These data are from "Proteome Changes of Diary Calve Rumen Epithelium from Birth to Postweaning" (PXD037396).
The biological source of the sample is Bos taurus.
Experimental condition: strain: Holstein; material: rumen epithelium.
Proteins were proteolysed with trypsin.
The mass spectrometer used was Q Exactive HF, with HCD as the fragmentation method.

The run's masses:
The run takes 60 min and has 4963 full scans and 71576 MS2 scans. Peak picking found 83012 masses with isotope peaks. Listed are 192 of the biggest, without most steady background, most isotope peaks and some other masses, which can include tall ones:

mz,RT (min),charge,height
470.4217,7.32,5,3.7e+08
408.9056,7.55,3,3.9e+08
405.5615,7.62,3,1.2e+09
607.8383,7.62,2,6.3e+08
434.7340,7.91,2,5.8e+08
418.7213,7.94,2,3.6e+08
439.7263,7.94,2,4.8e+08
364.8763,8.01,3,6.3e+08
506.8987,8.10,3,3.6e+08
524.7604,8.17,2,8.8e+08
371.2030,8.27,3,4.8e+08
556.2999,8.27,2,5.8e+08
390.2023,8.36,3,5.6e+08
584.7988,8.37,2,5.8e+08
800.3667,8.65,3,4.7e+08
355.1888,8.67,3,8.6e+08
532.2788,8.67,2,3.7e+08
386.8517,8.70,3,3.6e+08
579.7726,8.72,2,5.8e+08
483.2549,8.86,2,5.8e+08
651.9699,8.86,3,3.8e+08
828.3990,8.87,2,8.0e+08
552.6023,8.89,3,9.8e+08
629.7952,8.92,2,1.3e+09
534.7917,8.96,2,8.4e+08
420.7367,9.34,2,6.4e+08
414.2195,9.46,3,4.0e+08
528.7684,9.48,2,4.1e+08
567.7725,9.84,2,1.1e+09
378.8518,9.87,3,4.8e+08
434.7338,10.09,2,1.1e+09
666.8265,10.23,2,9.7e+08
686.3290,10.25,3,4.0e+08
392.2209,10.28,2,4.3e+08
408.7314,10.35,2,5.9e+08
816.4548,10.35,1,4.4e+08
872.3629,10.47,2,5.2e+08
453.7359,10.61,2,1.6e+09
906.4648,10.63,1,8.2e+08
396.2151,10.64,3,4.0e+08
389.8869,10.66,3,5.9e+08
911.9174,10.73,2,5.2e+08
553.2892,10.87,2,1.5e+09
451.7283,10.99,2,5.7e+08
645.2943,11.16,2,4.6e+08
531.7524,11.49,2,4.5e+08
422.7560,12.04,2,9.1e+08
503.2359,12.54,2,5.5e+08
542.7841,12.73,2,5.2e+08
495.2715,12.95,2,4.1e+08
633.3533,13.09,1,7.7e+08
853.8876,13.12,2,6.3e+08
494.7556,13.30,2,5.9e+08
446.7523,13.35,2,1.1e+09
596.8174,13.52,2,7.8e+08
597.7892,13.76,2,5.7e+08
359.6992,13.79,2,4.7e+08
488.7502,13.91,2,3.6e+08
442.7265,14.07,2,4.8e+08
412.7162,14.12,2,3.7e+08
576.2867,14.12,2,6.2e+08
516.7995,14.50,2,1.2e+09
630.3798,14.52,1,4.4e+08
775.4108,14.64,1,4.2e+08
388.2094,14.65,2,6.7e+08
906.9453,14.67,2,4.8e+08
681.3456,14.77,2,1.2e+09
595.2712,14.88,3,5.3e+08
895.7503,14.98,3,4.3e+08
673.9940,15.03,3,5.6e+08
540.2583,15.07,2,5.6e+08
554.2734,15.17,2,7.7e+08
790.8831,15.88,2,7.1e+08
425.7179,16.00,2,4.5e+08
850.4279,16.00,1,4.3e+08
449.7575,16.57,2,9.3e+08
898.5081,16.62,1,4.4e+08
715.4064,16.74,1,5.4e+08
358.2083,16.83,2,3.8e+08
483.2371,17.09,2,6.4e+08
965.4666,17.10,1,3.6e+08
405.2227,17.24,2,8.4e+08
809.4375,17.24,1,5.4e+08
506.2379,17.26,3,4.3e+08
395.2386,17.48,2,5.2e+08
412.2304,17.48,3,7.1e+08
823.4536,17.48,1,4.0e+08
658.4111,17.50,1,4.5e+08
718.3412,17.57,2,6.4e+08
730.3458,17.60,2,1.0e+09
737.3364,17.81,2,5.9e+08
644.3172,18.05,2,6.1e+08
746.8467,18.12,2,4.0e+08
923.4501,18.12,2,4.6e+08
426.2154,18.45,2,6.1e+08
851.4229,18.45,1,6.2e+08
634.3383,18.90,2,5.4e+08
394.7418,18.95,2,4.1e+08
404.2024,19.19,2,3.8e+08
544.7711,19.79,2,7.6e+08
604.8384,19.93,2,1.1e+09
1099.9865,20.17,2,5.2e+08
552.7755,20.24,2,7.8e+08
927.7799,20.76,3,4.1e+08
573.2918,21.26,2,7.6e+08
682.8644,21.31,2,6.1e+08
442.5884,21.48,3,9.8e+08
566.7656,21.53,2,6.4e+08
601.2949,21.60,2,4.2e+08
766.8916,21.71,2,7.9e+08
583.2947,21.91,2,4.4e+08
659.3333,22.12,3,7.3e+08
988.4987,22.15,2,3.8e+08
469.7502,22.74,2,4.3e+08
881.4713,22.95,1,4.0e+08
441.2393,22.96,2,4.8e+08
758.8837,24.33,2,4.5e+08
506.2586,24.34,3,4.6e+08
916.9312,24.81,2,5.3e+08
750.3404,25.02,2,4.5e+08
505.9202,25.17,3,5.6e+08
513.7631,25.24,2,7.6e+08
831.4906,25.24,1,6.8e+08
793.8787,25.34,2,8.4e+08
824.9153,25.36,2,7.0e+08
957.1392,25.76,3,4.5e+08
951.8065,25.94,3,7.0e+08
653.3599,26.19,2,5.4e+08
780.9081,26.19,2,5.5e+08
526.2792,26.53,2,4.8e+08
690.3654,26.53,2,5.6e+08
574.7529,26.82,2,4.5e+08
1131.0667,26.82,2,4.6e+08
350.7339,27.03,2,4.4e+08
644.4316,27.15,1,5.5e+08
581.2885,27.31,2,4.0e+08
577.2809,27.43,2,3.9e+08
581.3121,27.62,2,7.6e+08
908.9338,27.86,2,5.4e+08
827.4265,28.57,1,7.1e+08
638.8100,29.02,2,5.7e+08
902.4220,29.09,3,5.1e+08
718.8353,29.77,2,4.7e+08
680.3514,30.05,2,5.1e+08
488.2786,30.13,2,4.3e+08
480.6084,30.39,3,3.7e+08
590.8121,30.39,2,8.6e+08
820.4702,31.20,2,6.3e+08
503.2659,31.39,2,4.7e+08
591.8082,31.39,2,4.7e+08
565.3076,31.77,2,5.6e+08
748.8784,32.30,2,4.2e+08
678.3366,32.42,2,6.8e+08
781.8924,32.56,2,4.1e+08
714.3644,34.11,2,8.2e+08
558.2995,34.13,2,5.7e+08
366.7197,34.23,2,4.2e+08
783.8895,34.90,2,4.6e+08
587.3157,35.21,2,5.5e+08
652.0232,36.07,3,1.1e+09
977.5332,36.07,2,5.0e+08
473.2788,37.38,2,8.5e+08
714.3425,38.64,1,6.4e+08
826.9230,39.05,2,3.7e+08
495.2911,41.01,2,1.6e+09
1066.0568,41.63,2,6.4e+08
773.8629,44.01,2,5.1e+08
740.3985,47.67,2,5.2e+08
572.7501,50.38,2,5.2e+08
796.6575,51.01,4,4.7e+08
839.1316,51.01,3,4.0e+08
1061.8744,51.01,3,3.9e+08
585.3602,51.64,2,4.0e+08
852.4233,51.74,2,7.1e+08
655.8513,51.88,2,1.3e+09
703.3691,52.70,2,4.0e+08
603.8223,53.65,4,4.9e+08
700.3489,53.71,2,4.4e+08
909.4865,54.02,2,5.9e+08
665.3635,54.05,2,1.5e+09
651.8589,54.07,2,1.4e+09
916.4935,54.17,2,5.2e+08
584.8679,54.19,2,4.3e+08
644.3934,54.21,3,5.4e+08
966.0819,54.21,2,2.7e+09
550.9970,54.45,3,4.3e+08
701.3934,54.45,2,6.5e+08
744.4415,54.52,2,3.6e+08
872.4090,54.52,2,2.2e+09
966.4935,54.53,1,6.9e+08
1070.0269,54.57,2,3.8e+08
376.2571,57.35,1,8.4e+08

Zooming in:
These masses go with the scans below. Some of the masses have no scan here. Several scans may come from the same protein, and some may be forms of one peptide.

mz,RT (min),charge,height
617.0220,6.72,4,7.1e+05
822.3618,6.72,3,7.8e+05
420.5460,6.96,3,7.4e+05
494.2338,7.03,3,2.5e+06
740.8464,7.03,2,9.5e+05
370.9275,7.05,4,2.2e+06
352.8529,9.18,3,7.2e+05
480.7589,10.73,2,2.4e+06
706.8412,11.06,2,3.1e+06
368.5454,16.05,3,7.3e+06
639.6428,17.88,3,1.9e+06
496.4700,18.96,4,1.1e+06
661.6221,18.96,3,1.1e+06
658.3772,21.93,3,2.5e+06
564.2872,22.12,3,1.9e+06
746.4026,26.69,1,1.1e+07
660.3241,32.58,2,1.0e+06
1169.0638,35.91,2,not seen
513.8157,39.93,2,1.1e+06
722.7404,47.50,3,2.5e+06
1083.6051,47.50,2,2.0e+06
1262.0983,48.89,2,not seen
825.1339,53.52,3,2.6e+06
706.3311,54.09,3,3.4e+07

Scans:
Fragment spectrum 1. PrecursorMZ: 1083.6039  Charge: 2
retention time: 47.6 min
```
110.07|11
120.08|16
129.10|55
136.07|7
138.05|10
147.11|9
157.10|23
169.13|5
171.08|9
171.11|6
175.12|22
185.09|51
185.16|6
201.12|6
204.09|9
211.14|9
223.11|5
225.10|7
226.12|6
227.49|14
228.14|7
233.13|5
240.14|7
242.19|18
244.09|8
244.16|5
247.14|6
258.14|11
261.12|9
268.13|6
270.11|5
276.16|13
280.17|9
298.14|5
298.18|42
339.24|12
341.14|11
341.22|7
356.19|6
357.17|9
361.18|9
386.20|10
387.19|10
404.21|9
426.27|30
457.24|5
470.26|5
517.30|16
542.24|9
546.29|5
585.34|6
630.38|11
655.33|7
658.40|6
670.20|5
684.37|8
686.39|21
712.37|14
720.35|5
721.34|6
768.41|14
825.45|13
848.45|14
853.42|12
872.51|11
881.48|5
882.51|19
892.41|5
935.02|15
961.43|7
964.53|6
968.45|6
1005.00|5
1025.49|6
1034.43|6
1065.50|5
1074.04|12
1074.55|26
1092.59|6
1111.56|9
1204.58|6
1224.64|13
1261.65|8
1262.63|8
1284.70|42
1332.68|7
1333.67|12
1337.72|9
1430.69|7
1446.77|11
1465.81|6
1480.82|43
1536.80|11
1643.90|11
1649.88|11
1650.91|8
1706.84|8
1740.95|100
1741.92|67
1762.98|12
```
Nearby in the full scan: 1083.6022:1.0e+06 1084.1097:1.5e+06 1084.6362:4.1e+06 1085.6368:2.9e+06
Peak annotations: 147.11 [y1 +K], 276.16 [y2 +E], 404.21 [y3 +Q], 517.30 [y4 +I], 630.38 [y5 +L], 872.51 [y7 +EI], 1074.55 [y9 +SD], 1284.70 [y11 +PI], 1480.82 [y13 +PV], 1643.90 [y14 +Y], 1740.95 [y15 +P], 935.02 [y16^2 +K], 185.09 [b2 +SP], 298.18 [b3 +L], 426.27 [b4 +K], 686.39 [b6 +PY], 882.51 [b8 +PV], 712.37 [b13^2], 1536.80 [b14 +I], 1649.88 [b15 +L], 825.45 [b15^2], 1762.98 [b16 +I], 129.10 [y1-H2O], 258.14 [y2-H2O], 386.20 [y3-H2O], 387.19 [y3-NH3], 280.17 [b3-H2O], 157.10 [a2], 658.40 [a6], 201.12 [internal-IS], 211.14 [internal-PL], 233.13 [internal-PY-CO], 242.19 [internal-LK], 261.12 [internal-PY], 339.24 [internal-PLK], 457.24 [internal-PYPV], 542.24 [internal-PISDE], 655.33 [internal-PISDEI], 136.07 [Y immonium]
Peptide call: SPLKPYPVPISDEILIQEK (very high)
Source protein: Isoleucine--tRNA ligase, cytoplasmic (IARS1, A0AAA9TK25)

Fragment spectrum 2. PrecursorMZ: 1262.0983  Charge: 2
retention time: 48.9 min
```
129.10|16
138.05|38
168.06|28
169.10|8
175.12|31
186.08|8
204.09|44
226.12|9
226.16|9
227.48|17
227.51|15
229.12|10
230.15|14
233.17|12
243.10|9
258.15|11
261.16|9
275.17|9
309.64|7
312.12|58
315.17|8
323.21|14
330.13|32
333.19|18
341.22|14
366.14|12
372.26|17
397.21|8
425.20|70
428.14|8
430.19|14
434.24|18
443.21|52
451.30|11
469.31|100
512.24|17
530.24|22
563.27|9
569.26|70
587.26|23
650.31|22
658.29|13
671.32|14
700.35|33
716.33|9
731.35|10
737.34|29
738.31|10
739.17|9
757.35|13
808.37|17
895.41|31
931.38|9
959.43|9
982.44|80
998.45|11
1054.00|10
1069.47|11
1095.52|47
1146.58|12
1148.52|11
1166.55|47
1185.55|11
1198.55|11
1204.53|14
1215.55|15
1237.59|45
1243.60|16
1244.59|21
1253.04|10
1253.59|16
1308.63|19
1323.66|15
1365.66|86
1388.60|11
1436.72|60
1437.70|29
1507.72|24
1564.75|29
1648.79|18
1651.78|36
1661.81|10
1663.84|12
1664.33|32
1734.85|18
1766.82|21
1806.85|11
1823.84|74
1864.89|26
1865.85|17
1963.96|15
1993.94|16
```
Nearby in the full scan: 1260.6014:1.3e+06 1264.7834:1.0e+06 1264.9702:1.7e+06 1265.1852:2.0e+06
Peak annotations: 175.12 [y1 +R], 333.19 [y3 +GT], 434.24 [y4 +T], 563.27 [y5 +E], 650.31 [y6 +S], 737.34 [y7 +S], 808.37 [y8 +A], 895.41 [y9 +S], 982.44 [y10 +S], 1095.52 [y11 +L], 1166.55 [y12 +A], 1237.59 [y13 +A], 1308.63 [y14 +A], 1365.66 [y15 +G], 1436.72 [y16 +A], 1507.72 [y17 +A], 1564.75 [y18 +G], 1651.78 [y19 +S], 1766.82 [y20 +D], 1823.84 [y21 +G], 1993.94 [y23 +GL], 243.10 [b2 +(+42.01)-AE], 330.13 [b3 +S], 443.21 [b4 +L], 530.24 [b5 +S], 587.26 [b6 +G], 700.35 [b7 +L], 959.43 [b10 +GDS], 1215.55 [b14], 312.12 [b3-H2O], 425.20 [b4-H2O], 512.24 [b5-H2O], 569.26 [b6-H2O], 998.45 [b11-H2O], 1069.47 [b12-H2O], 1253.59 [parent-NH3^2], 258.15 [internal-LSG]
Peptide call: (+42.01)-AESLSGLGDSGAAGAAALSSASSETGTR (very high)
Source protein: Scaffold attachment factor B (SAFB, A0AAF6DM79)

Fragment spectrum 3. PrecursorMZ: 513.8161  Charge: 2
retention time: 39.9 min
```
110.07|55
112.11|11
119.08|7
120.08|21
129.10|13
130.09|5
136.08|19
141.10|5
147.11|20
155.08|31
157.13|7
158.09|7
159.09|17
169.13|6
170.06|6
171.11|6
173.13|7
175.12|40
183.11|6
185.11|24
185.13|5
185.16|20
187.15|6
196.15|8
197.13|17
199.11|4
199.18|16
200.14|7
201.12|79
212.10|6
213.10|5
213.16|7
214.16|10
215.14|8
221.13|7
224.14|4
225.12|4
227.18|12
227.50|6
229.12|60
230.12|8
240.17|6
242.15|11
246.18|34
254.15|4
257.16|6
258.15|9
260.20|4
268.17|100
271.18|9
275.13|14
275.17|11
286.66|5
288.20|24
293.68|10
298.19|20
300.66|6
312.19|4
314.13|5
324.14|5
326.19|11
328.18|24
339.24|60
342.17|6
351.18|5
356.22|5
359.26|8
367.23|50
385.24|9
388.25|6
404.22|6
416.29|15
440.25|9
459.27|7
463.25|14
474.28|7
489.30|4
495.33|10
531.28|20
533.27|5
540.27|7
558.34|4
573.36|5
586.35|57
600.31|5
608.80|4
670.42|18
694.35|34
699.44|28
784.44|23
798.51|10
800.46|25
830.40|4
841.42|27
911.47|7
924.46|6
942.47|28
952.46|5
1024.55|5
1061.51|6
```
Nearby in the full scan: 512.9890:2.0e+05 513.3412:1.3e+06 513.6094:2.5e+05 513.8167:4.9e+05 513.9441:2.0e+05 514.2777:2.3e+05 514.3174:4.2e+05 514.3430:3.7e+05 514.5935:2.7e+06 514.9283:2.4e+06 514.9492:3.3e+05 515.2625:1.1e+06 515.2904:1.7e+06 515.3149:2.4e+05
Peak annotations: 147.11 [y1 +K], 275.17 [y2 +Q], 388.25 [y3 +I], 489.30 [y4 +T], 586.35 [y5 +P], 293.68 [y5^2], 699.44 [y6 +L], 798.51 [y7 +V], 229.12 [b2 +DL], 328.18 [b3 +V], 129.10 [y1-H2O], 130.09 [y1-NH3], 257.16 [y2-H2O], 258.15 [y2-NH3], 201.12 [a2], 312.19 [internal-LPT]
Peptide call: DLVLPTIQK (very high)
Source protein: Stalled ribosome sensor GCN1 (GCN1, A0A3Q1N191)

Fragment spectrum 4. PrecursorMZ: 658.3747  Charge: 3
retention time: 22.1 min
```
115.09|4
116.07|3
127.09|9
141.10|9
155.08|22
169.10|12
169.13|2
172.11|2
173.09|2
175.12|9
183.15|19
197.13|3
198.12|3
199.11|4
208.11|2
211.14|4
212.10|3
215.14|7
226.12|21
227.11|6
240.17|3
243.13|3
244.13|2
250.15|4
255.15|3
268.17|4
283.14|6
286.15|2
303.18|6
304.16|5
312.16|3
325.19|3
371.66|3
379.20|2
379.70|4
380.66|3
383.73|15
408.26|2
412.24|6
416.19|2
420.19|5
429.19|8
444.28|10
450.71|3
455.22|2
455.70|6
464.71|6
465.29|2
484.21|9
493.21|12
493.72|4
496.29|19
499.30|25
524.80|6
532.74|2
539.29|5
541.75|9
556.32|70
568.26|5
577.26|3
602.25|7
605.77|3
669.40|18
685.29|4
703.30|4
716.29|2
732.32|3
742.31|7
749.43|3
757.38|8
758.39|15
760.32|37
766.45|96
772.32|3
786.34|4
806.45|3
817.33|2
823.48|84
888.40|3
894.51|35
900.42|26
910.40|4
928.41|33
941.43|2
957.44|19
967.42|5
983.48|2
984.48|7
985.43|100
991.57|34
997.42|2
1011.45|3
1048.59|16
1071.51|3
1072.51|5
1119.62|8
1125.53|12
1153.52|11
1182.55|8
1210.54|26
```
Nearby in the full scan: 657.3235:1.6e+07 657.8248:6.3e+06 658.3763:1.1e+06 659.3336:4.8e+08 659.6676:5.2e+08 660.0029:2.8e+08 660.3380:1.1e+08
Peak annotations: -
Peptide call: not identified

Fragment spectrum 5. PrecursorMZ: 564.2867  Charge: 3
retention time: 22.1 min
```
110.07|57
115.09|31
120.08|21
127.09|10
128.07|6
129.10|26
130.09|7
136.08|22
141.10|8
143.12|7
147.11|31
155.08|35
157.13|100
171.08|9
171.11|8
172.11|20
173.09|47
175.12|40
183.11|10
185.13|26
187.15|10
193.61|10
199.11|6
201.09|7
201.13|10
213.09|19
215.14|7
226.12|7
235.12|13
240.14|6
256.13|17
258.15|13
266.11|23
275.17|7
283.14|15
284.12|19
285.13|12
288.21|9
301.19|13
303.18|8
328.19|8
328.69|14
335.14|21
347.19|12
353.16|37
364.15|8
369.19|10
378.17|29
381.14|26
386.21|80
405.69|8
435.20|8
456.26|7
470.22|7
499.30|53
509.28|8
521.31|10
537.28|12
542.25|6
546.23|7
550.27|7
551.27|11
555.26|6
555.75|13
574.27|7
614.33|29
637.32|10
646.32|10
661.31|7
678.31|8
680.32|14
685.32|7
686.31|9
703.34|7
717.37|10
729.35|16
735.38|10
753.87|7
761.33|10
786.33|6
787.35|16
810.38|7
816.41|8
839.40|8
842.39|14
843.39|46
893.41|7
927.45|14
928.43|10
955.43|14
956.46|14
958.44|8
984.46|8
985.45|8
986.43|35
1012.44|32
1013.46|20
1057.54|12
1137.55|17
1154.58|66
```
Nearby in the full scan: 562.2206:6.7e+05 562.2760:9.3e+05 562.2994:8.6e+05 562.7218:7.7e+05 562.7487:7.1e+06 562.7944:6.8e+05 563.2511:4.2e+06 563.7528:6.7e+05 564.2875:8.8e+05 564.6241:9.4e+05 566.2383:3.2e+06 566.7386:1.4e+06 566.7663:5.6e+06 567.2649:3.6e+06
Peak annotations: 175.12 [y1 +R], 386.21 [y3 +PN], 193.61 [y3^2], 499.30 [y4 +L], 614.33 [y5 +D], 729.35 [y6 +D], 843.39 [y7 +N], 1057.54 [y9 +TI], 1154.58 [y10 +P], 646.32 [y11^2 +H], 753.87 [y13^2 +SQ], 185.13 [b2 +AL], 537.28 [b5 +SQH], 735.38 [b7 +PT], 369.19 [y3-NH3], 1137.55 [y10-NH3], 637.32 [y11-H2O^2], 717.37 [b7-H2O], 157.13 [a2], 509.28 [a5], 335.14 [internal-SQH-H2O], 353.16 [internal-SQH], 110.07 [H immonium]
Peptide call: ALSQHPTINDDLPNR (very high)
Source protein: Flavin-containing monooxygenase 5 (FMO5, A6QLN7)

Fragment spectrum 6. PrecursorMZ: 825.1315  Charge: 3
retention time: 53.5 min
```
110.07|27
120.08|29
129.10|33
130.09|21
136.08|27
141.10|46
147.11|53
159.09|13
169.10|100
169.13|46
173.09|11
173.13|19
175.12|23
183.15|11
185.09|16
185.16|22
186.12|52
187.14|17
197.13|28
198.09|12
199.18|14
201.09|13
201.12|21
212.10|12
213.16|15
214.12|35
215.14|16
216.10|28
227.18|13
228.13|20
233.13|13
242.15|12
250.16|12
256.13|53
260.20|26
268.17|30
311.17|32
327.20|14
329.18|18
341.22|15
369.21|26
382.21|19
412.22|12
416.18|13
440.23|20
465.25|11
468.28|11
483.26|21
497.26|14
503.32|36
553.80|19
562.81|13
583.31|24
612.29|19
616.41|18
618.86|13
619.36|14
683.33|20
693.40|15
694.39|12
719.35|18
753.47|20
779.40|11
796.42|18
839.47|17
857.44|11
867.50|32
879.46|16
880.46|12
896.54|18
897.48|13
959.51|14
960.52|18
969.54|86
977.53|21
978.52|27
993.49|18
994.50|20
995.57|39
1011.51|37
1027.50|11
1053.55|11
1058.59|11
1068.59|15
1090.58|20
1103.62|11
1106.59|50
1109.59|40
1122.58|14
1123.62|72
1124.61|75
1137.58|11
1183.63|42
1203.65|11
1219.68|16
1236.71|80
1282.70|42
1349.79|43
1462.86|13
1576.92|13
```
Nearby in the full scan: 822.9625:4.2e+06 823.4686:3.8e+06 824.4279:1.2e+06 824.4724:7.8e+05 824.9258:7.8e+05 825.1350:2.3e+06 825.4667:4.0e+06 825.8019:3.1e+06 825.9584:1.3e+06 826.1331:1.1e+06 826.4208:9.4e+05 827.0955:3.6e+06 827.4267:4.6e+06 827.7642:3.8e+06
Peak annotations: 147.11 [y1 +K], 260.20 [y2 +I], 503.32 [y5 +GSV], 616.41 [y6 +I], 753.47 [y7 +H], 867.50 [y8 +N], 995.57 [y9 +Q], 1123.62 [y10 +Q], 1236.71 [y11 +I], 618.86 [y11^2], 1349.79 [y12 +L], 1462.86 [y13 +L], 1576.92 [y14 +N], 1103.62 [y20^2], 169.10 [b2 +AP], 268.17 [b3 +V], 382.21 [b4 +N], 483.26 [b5 +T], 683.33 [b7 +AE], 796.42 [b8 +L], 897.48 [b9 +T], 1011.51 [b10 +N], 1124.61 [b11 +L], 129.10 [y1-H2O], 130.09 [y1-NH3], 215.14 [y4-NH3^2], 553.80 [y10-NH3^2], 465.25 [b5-H2O], 779.40 [b8-NH3], 879.46 [b9-H2O], 993.49 [b10-H2O], 1106.59 [b11-H2O], 1219.68 [b12-H2O], 977.53 [b18-NH3^2], 141.10 [a2], 169.13 [internal-PV-CO], 173.09 [internal-TA], 185.16 [internal-VI-CO], 186.12 [internal-VN-CO], 197.13 [internal-PV], 198.09 [internal-NT-H2O], 199.18 [internal-LL-CO], 201.09 [internal-AE], 213.16 [internal-VI], 214.12 [internal-VN], 216.10 [internal-NT], 227.18 [internal-LL], 228.13 [internal-NL], 242.15 [internal-IQ], 311.17 [internal-PVN], 329.18 [internal-LTN], 341.22 [internal-NLL], 412.22 [internal-PVNT], 416.18 [internal-NTAE], 110.07 [H immonium], 619.36 [y11^2 isotope], 994.50 [b10-H2O isotope]
Peptide call: APVNTAELTNLLIQQNHIGSVIK (high)
Source protein: BRCA2 and CDKN1A-interacting protein (BCCIP, Q2NL37)

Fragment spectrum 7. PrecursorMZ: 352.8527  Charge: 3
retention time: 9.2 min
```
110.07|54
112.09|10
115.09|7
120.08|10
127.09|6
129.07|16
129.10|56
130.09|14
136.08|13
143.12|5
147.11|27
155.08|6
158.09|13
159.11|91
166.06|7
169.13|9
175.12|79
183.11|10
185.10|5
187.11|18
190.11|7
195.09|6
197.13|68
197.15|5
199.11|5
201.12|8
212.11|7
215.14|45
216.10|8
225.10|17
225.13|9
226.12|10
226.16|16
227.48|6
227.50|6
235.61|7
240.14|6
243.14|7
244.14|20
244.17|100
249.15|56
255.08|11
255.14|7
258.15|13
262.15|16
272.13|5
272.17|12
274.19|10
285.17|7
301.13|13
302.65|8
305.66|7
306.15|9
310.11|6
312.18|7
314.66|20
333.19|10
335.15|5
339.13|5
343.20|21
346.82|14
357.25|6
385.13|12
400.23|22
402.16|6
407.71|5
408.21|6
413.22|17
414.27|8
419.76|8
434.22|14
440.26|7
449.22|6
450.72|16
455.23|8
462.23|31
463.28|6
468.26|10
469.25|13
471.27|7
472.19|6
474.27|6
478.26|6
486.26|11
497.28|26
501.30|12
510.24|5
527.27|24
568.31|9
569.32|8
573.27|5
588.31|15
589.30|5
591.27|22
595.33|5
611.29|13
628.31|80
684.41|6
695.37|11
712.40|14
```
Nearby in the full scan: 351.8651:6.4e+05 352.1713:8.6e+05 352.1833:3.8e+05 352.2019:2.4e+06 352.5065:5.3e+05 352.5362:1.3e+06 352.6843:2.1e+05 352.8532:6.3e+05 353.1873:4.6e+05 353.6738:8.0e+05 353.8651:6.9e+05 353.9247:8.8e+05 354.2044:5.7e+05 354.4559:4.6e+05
Peak annotations: 175.12 [y1 +R], 312.18 [y2 +H], 413.22 [y3 +T], 527.27 [y4 +N], 628.31 [y5 +T], 314.66 [y5^2], 407.71 [y7^2 +SV], 243.14 [b2 +EI], 158.09 [y1-NH3], 510.24 [y4-NH3], 611.29 [y5-NH3], 305.66 [y5-H2O^2], 306.15 [y5-NH3^2], 225.13 [b2-H2O], 215.14 [a2], 110.07 [H immonium], 112.09 [R-NH3 immonium]
Peptide call: EISVTNTHR (very high)
Source protein: Protein AMBP (AMBP, P00978)
Likely interfering peptide: VKDPNSGLPK/3 at m/z 352.20, with 147.11 [y1], 244.17 [y2], 343.20 [b3], 357.25 [y3], 414.27 [y4], 501.30 [y5], 712.40 [y7]

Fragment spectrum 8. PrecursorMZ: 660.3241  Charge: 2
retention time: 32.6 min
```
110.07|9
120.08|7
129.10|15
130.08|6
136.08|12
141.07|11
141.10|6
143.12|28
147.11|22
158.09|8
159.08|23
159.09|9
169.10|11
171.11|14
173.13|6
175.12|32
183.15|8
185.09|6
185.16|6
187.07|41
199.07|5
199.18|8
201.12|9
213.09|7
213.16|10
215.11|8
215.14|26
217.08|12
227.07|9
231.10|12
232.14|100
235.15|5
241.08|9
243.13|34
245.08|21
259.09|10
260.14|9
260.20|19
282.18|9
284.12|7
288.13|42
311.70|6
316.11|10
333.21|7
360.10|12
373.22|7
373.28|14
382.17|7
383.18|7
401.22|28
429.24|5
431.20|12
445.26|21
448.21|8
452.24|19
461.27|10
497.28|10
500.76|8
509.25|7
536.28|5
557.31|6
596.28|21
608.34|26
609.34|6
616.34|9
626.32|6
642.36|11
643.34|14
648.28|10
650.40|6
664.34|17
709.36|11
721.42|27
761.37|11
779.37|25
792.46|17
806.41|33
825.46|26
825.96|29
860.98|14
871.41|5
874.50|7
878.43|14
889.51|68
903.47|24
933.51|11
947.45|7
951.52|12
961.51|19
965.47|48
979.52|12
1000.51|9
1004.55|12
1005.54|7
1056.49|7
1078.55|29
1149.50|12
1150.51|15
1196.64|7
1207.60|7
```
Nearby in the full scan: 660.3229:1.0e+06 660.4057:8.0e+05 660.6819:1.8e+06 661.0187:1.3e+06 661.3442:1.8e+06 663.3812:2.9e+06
Peak annotations: 147.11 [y1 +K], 333.21 [y3 +SV], 461.27 [y4 +Q], 608.34 [y5 +F], 721.42 [y6 +L], 792.46 [y7 +A], 889.51 [y8 +P], 445.26 [y8^2], 1004.55 [y9 +D], 187.07 [b2 +AD], 316.11 [b3 +E], 129.10 [y1-H2O], 130.08 [y1-NH3], 159.08 [a2], 120.08 [F immonium]
Peptide call: ADEDPALFQSVK (very high)
Source protein: Phosphatidylinositol transfer protein beta isoform (PITPNB, Q9TR36)
Likely interfering peptide: EEAPSLRPVPPPISGGGYR/3 at m/z 660.35, with 175.12 [y1], 259.09 [b2], 509.25 [y5], 596.28 [y6], 709.36 [y7], 806.41 [y8], 903.47 [y9], 979.52 [b9], 1196.64 [y12]

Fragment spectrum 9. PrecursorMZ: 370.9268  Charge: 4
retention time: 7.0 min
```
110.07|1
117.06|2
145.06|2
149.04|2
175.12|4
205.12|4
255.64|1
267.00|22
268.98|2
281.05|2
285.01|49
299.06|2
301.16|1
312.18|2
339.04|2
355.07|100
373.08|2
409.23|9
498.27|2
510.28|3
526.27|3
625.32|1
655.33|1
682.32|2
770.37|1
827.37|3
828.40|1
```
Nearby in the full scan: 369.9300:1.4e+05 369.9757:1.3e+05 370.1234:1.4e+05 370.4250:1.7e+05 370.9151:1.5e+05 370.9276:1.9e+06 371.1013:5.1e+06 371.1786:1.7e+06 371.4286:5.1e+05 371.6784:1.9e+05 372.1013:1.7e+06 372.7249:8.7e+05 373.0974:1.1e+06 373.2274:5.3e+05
Peak annotations: 175.12 [y1 +R], 312.18 [y2 +H], 409.23 [y3 +P], 205.12 [y3^2], 510.28 [y4 +T], 255.64 [y4^2], 625.32 [y5 +D], 682.32 [y6 +G], 145.06 [b2 +GS], 110.07 [H immonium]
Peptide call: GSGSRPGAEGDTPHR (high)
Source protein: DPYSL3 protein (DPYSL3, A7MBI5)

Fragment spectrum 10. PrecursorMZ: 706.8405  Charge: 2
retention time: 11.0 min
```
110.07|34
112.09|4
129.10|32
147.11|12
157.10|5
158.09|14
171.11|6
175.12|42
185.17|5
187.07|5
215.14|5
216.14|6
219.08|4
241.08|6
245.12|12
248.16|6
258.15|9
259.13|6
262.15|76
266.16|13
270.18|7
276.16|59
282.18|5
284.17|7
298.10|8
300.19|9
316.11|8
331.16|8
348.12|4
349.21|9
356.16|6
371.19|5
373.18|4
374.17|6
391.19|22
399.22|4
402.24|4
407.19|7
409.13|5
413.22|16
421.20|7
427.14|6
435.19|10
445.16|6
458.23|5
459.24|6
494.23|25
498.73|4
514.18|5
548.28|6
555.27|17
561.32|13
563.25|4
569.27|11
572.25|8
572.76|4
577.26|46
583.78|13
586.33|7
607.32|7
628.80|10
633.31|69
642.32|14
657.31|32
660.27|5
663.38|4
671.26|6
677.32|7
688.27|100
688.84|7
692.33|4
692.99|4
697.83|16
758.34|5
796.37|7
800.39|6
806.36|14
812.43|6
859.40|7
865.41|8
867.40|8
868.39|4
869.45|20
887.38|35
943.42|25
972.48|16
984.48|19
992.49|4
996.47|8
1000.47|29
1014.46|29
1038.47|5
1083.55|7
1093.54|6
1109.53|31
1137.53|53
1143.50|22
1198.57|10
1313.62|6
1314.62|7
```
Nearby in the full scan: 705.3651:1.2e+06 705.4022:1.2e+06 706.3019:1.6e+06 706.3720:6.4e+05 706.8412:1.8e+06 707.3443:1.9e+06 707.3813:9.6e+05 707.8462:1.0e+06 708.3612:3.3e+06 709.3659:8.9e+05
Peak annotations: 276.16 [y2 +KE], 413.22 [y3 +H], 677.32 [y5 +E(+21.98)I], 806.36 [y6 +E], 943.42 [y7 +H], 1014.46 [y8 +A], 1143.50 [y9 +E], 572.25 [y9^2], 628.80 [y10^2 +L], 1313.62 [y11 +G], 657.31 [y11^2], 157.10 [b2 +VG], 270.18 [b3 +L], 399.22 [b4 +E], 607.32 [b6 +AH], 887.38 [b8 +EE(+21.98)], 1000.47 [b9 +I], 1137.53 [b10 +H], 569.27 [b10^2], 633.31 [b11^2 +K], 258.15 [y2-H2O], 259.13 [y2-NH3], 498.73 [y8-H2O^2], 563.25 [y9-H2O^2], 435.19 [b8-H2O^2], 129.10 [a2], 972.48 [a9], 1109.53 [a10], 697.83 [parent-H2O^2], 171.11 [internal-GL], 266.16 [internal-HK], 371.19 [internal-GLEA], 110.07 [H immonium], 1314.62 [y11 isotope]
Peptide call: VGLEAHEEIHKE, carrying a sodium ion in place of a proton (+21.982 Da) at an undetermined site (high)
Source protein: Protein S100-A8 (S100A8, P28782)

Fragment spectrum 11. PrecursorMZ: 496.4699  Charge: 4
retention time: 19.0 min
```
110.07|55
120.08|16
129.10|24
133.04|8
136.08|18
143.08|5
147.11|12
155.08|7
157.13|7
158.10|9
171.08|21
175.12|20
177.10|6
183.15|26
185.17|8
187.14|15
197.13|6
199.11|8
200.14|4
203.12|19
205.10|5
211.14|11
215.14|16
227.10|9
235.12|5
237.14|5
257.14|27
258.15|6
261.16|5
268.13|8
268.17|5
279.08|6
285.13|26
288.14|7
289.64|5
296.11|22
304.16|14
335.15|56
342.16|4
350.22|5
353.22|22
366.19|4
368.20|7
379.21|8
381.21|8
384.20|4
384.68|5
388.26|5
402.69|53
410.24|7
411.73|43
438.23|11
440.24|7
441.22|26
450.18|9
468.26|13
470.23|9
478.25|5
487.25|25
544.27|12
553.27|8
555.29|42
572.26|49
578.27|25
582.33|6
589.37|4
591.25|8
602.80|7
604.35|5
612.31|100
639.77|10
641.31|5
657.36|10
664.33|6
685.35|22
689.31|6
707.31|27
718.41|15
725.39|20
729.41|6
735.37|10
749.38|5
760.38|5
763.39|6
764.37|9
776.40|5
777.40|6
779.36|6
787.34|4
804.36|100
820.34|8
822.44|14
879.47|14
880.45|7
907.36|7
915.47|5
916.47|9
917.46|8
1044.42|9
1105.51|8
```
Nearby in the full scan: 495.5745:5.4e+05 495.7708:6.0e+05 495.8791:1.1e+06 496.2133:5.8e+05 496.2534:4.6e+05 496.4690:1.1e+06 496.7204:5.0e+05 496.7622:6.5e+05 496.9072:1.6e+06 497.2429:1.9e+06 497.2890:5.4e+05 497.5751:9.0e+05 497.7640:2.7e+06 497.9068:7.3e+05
Peak annotations: 175.12 [y1 +R], 304.16 [y2 +E], 820.34 [y6], 907.36 [y7 +S], 1044.42 [y8 +H], 591.25 [y9^2 +H], 639.77 [y10^2 +P], 470.23 [b8^2], 203.12 [a2], 110.07 [H immonium]
Peptide call: MVLTEMPHHSEEEEER (high)
Source protein: Stalled ribosome sensor GCN1 (GCN1, A0A3Q1N191)

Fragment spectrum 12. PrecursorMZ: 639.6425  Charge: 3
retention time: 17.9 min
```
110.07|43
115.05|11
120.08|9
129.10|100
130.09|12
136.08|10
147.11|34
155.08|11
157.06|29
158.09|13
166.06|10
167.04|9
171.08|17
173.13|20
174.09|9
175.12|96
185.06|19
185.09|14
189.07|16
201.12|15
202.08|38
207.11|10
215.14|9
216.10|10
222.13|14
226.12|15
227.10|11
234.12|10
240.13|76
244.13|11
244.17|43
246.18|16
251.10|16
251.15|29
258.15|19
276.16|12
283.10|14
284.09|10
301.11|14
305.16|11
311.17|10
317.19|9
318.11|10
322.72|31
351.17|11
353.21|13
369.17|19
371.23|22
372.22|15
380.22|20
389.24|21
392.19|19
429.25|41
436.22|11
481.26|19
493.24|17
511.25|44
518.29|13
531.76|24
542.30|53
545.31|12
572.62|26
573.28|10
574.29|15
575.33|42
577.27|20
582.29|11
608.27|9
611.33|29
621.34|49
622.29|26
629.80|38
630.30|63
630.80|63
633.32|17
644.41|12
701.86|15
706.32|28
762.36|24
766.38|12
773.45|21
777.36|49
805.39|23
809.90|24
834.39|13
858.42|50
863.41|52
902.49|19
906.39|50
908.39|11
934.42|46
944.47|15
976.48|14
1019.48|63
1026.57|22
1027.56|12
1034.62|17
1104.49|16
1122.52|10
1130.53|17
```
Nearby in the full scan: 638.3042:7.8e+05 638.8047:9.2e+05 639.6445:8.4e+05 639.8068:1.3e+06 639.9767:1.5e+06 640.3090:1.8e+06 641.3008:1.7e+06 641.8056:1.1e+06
Peak annotations: 147.11 [y1 +K], 246.18 [y2 +V], 244.17 [y4^2 +QL], 773.45 [y7 +AQS], 902.49 [y8 +E], 701.86 [y12^2], 766.38 [y13^2 +E], 809.90 [y14^2 +S], 858.42 [y15^2 +P], 572.62 [y15^3], 202.08 [b2 +SN], 129.10 [y1-H2O], 130.09 [y1-NH3], 185.06 [b2-NH3], 174.09 [a2]
Peptide call: SNPSENEEKEAQSQLVK (high)
Source protein: DnaJ homolog subfamily C member 3 (DNAJC3, Q27968)

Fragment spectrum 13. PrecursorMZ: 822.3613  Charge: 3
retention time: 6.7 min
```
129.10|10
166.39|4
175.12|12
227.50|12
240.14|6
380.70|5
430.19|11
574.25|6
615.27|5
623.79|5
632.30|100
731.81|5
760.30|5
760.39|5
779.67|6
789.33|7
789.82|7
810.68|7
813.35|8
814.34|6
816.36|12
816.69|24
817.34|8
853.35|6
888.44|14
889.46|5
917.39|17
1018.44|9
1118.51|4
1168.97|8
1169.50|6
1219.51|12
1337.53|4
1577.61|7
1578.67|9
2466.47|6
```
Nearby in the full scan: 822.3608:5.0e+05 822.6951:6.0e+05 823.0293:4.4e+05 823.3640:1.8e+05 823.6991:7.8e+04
Peak annotations: 175.12 [y1 +R], 632.30 [y6], 760.39 [y7 +K], 380.70 [y7^2], 888.44 [y8 +Q], 1118.51 [y10 +DD], 623.79 [y11^2 +Q], 1018.44 [y19^2], 1168.97 [y22^2 +GED], 430.19 [b4], 574.25 [b6 +GS], 760.30 [b8 +GE], 1219.51 [b12], 731.81 [b14^2 +QD], 1577.61 [b15 +D], 789.33 [b15^2], 853.35 [b16^2 +Q], 917.39 [b17^2 +K], 615.27 [y6-NH3], 816.36 [parent-H2O^3], 816.69 [parent-NH3^3]
Peptide call: KGEDGSGEKSEDQDDQKPGSSER (very high)
Source protein: Scaffold attachment factor B (SAFB, A0AAF6DM79)

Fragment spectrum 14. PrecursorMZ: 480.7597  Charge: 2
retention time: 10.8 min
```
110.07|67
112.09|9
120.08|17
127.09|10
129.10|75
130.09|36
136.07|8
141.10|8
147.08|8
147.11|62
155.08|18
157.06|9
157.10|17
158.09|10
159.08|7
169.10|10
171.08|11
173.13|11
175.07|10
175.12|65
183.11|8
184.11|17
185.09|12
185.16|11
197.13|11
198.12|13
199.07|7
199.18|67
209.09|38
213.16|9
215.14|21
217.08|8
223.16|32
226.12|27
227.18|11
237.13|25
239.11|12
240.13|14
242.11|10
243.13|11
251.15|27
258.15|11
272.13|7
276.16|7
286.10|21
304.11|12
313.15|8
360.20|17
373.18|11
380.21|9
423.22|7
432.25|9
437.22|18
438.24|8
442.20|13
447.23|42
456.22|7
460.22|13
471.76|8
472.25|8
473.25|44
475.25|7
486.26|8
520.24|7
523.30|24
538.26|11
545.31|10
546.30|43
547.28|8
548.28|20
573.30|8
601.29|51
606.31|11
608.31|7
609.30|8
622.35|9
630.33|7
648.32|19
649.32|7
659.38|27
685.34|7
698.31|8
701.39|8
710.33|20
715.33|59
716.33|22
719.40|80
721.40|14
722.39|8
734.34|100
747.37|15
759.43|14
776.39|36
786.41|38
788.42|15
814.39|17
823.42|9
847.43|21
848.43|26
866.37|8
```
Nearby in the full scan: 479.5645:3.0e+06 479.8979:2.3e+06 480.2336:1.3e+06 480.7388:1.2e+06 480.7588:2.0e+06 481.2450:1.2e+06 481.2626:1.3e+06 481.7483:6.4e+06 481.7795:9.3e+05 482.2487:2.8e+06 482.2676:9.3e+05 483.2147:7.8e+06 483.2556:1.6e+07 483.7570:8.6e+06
Peak annotations: 175.12 [y1 +R], 548.28 [y5], 734.34 [y7 +GE], 847.43 [y8 +I], 227.18 [b2 +II], 786.41 [b8], 158.09 [y1-NH3], 272.13 [y2-NH3], 373.18 [y3-NH3], 716.33 [y7-H2O], 199.18 [a2], 471.76 [parent-H2O^2], 472.25 [parent-NH3^2], 112.09 [R-NH3 immonium]
Peptide call: IIGESATNR (high)
Source protein: Flavin-containing monooxygenase 5 (FMO5, A6QLN7)
Likely interfering peptide: SSELVSANR/2 at m/z 481.75, with 175.07 [b2], 304.11 [b3], 360.20 [y3], 447.23 [y4], 546.30 [y5], 659.38 [y6], 788.42 [y7]

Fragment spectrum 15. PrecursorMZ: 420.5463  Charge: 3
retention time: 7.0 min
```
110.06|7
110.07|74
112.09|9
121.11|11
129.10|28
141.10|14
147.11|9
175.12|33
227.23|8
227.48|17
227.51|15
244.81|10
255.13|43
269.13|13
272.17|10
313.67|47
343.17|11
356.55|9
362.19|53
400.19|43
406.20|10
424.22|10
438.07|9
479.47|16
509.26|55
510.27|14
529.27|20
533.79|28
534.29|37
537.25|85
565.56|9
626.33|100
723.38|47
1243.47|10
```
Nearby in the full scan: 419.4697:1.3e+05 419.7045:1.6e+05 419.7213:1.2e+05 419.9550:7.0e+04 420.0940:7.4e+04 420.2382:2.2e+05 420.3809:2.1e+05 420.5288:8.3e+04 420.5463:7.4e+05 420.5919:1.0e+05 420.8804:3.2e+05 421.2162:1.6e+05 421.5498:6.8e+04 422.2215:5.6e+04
Peak annotations: 175.12 [y1 +R], 272.17 [y2 +P], 529.27 [y4 +EQ], 626.33 [y5 +P], 313.67 [y5^2], 723.38 [y6 +P], 362.19 [y6^2], 343.17 [b3 +RAN(+0.98)], 400.19 [b4 +G], 537.25 [b5 +H], 269.13 [b5^2], 509.26 [a5], 110.07 [H immonium], 112.09 [R-NH3 immonium]
Peptide call: RAN(+0.98)GHPPEQPR (high)
Source protein: Paralemmin 2 (PALM2, F1N1T3)

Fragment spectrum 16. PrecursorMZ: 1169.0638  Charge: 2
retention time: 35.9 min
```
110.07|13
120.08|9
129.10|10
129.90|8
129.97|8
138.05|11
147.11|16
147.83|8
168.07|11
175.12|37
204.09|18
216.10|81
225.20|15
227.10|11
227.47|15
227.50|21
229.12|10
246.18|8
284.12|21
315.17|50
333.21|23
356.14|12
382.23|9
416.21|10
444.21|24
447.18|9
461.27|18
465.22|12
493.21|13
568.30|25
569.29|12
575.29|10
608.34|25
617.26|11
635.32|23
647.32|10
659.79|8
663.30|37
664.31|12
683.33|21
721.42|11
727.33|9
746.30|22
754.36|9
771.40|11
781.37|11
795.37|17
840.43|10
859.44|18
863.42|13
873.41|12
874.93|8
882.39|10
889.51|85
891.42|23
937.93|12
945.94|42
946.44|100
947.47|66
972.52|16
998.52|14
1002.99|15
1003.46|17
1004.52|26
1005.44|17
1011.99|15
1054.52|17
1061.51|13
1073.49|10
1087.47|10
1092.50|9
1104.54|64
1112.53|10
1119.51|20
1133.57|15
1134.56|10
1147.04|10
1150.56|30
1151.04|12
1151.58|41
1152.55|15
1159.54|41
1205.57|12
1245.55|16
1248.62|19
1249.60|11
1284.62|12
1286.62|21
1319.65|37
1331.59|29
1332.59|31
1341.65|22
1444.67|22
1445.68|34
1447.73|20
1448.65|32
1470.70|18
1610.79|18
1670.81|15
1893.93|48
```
Compared with scan 8, this peptide measures about 1017.48 Da heavier. Recurring here: that scan's y1, y3, y4, y5, y6 and y8.
Peak annotations: 147.11 [y1 +K], 246.18 [y2 +V], 333.21 [y3 +S], 461.27 [y4 +Q], 608.34 [y5 +F], 721.42 [y6 +L], 889.51 [y8 +PA], 1133.57 [y10 +ED], 1248.62 [y11 +D], 1319.65 [y12 +A], 1447.73 [y13 +K], 1610.79 [y14 +Y], 863.42 [y15^2 +D], 1893.93 [y17 +PA], 947.47 [y17^2], 1011.99 [y18^2 +E], 1061.51 [y19^2 +V], 216.10 [b2 +SQ], 315.17 [b3 +V], 444.21 [b4 +E], 727.33 [b7 +PAD], 129.10 [y1-H2O], 1002.99 [y18-H2O^2], 1003.46 [y18-NH3^2], 416.21 [a4], 284.12 [internal-PAD], 447.18 [internal-PADY], 120.08 [F immonium]
Peptide call: SQVEPADYKADEDPALFQSVK (very high)
Source protein: Phosphatidylinositol transfer protein beta isoform (PITPNB, Q9TR36)

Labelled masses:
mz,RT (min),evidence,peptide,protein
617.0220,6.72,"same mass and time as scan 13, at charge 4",KGEDGSGEKSEDQDDQKPGSSER,SAFB
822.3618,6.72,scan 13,KGEDGSGEKSEDQDDQKPGSSER,SAFB
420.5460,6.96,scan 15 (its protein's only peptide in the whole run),RAN(+0.98)GHPPEQPR,PALM2 (rests on one peptide)
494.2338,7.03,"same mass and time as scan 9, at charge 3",GSGSRPGAEGDTPHR,DPYSL3
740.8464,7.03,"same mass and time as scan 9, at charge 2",GSGSRPGAEGDTPHR,DPYSL3
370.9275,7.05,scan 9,GSGSRPGAEGDTPHR,DPYSL3
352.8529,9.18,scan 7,EISVTNTHR,AMBP
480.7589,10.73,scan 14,IIGESATNR,FMO5
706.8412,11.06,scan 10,"VGLEAHEEIHKE and a sodium ion in place of a proton (+21.982 Da), position not fixed by the fragments",S100A8
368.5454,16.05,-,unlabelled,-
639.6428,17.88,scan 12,SNPSENEEKEAQSQLVK,DNAJC3
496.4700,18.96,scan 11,MVLTEMPHHSEEEEER,GCN1
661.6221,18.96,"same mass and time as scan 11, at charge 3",MVLTEMPHHSEEEEER,GCN1
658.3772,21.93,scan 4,unlabelled,-
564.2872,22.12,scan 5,ALSQHPTINDDLPNR,FMO5
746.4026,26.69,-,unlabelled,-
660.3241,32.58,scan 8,ADEDPALFQSVK,PITPNB
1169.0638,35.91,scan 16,SQVEPADYKADEDPALFQSVK,PITPNB
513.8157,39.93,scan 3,DLVLPTIQK,GCN1
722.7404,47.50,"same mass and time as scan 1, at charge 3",SPLKPYPVPISDEILIQEK,IARS1
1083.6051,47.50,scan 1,SPLKPYPVPISDEILIQEK,IARS1
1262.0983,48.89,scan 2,(+42.01)-AESLSGLGDSGAAGAAALSSASSETGTR,SAFB
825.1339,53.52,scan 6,APVNTAELTNLLIQQNHIGSVIK,BCCIP
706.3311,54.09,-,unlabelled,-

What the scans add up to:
- Scans 2 and 13: 2 peptides of Scaffold attachment factor B (SAFB, A0AAF6DM79). These scans cover residues 60-87 and 585-607 of its 961 residues.
- Scans 3 and 11: 2 peptides of Stalled ribosome sensor GCN1 (GCN1, A0A3Q1N191). These scans cover residues 274-282 and 1001-1016 of its 2685 residues.
- Scans 5 and 14: 2 peptides of Flavin-containing monooxygenase 5 (FMO5, A6QLN7). These scans cover residues 247-255 and 278-292 of its 533 residues.
- Scans 8 and 16: 2 peptides of Phosphatidylinositol transfer protein beta isoform (PITPNB, Q9TR36). These scans cover residues 147-167 of its 271 residues.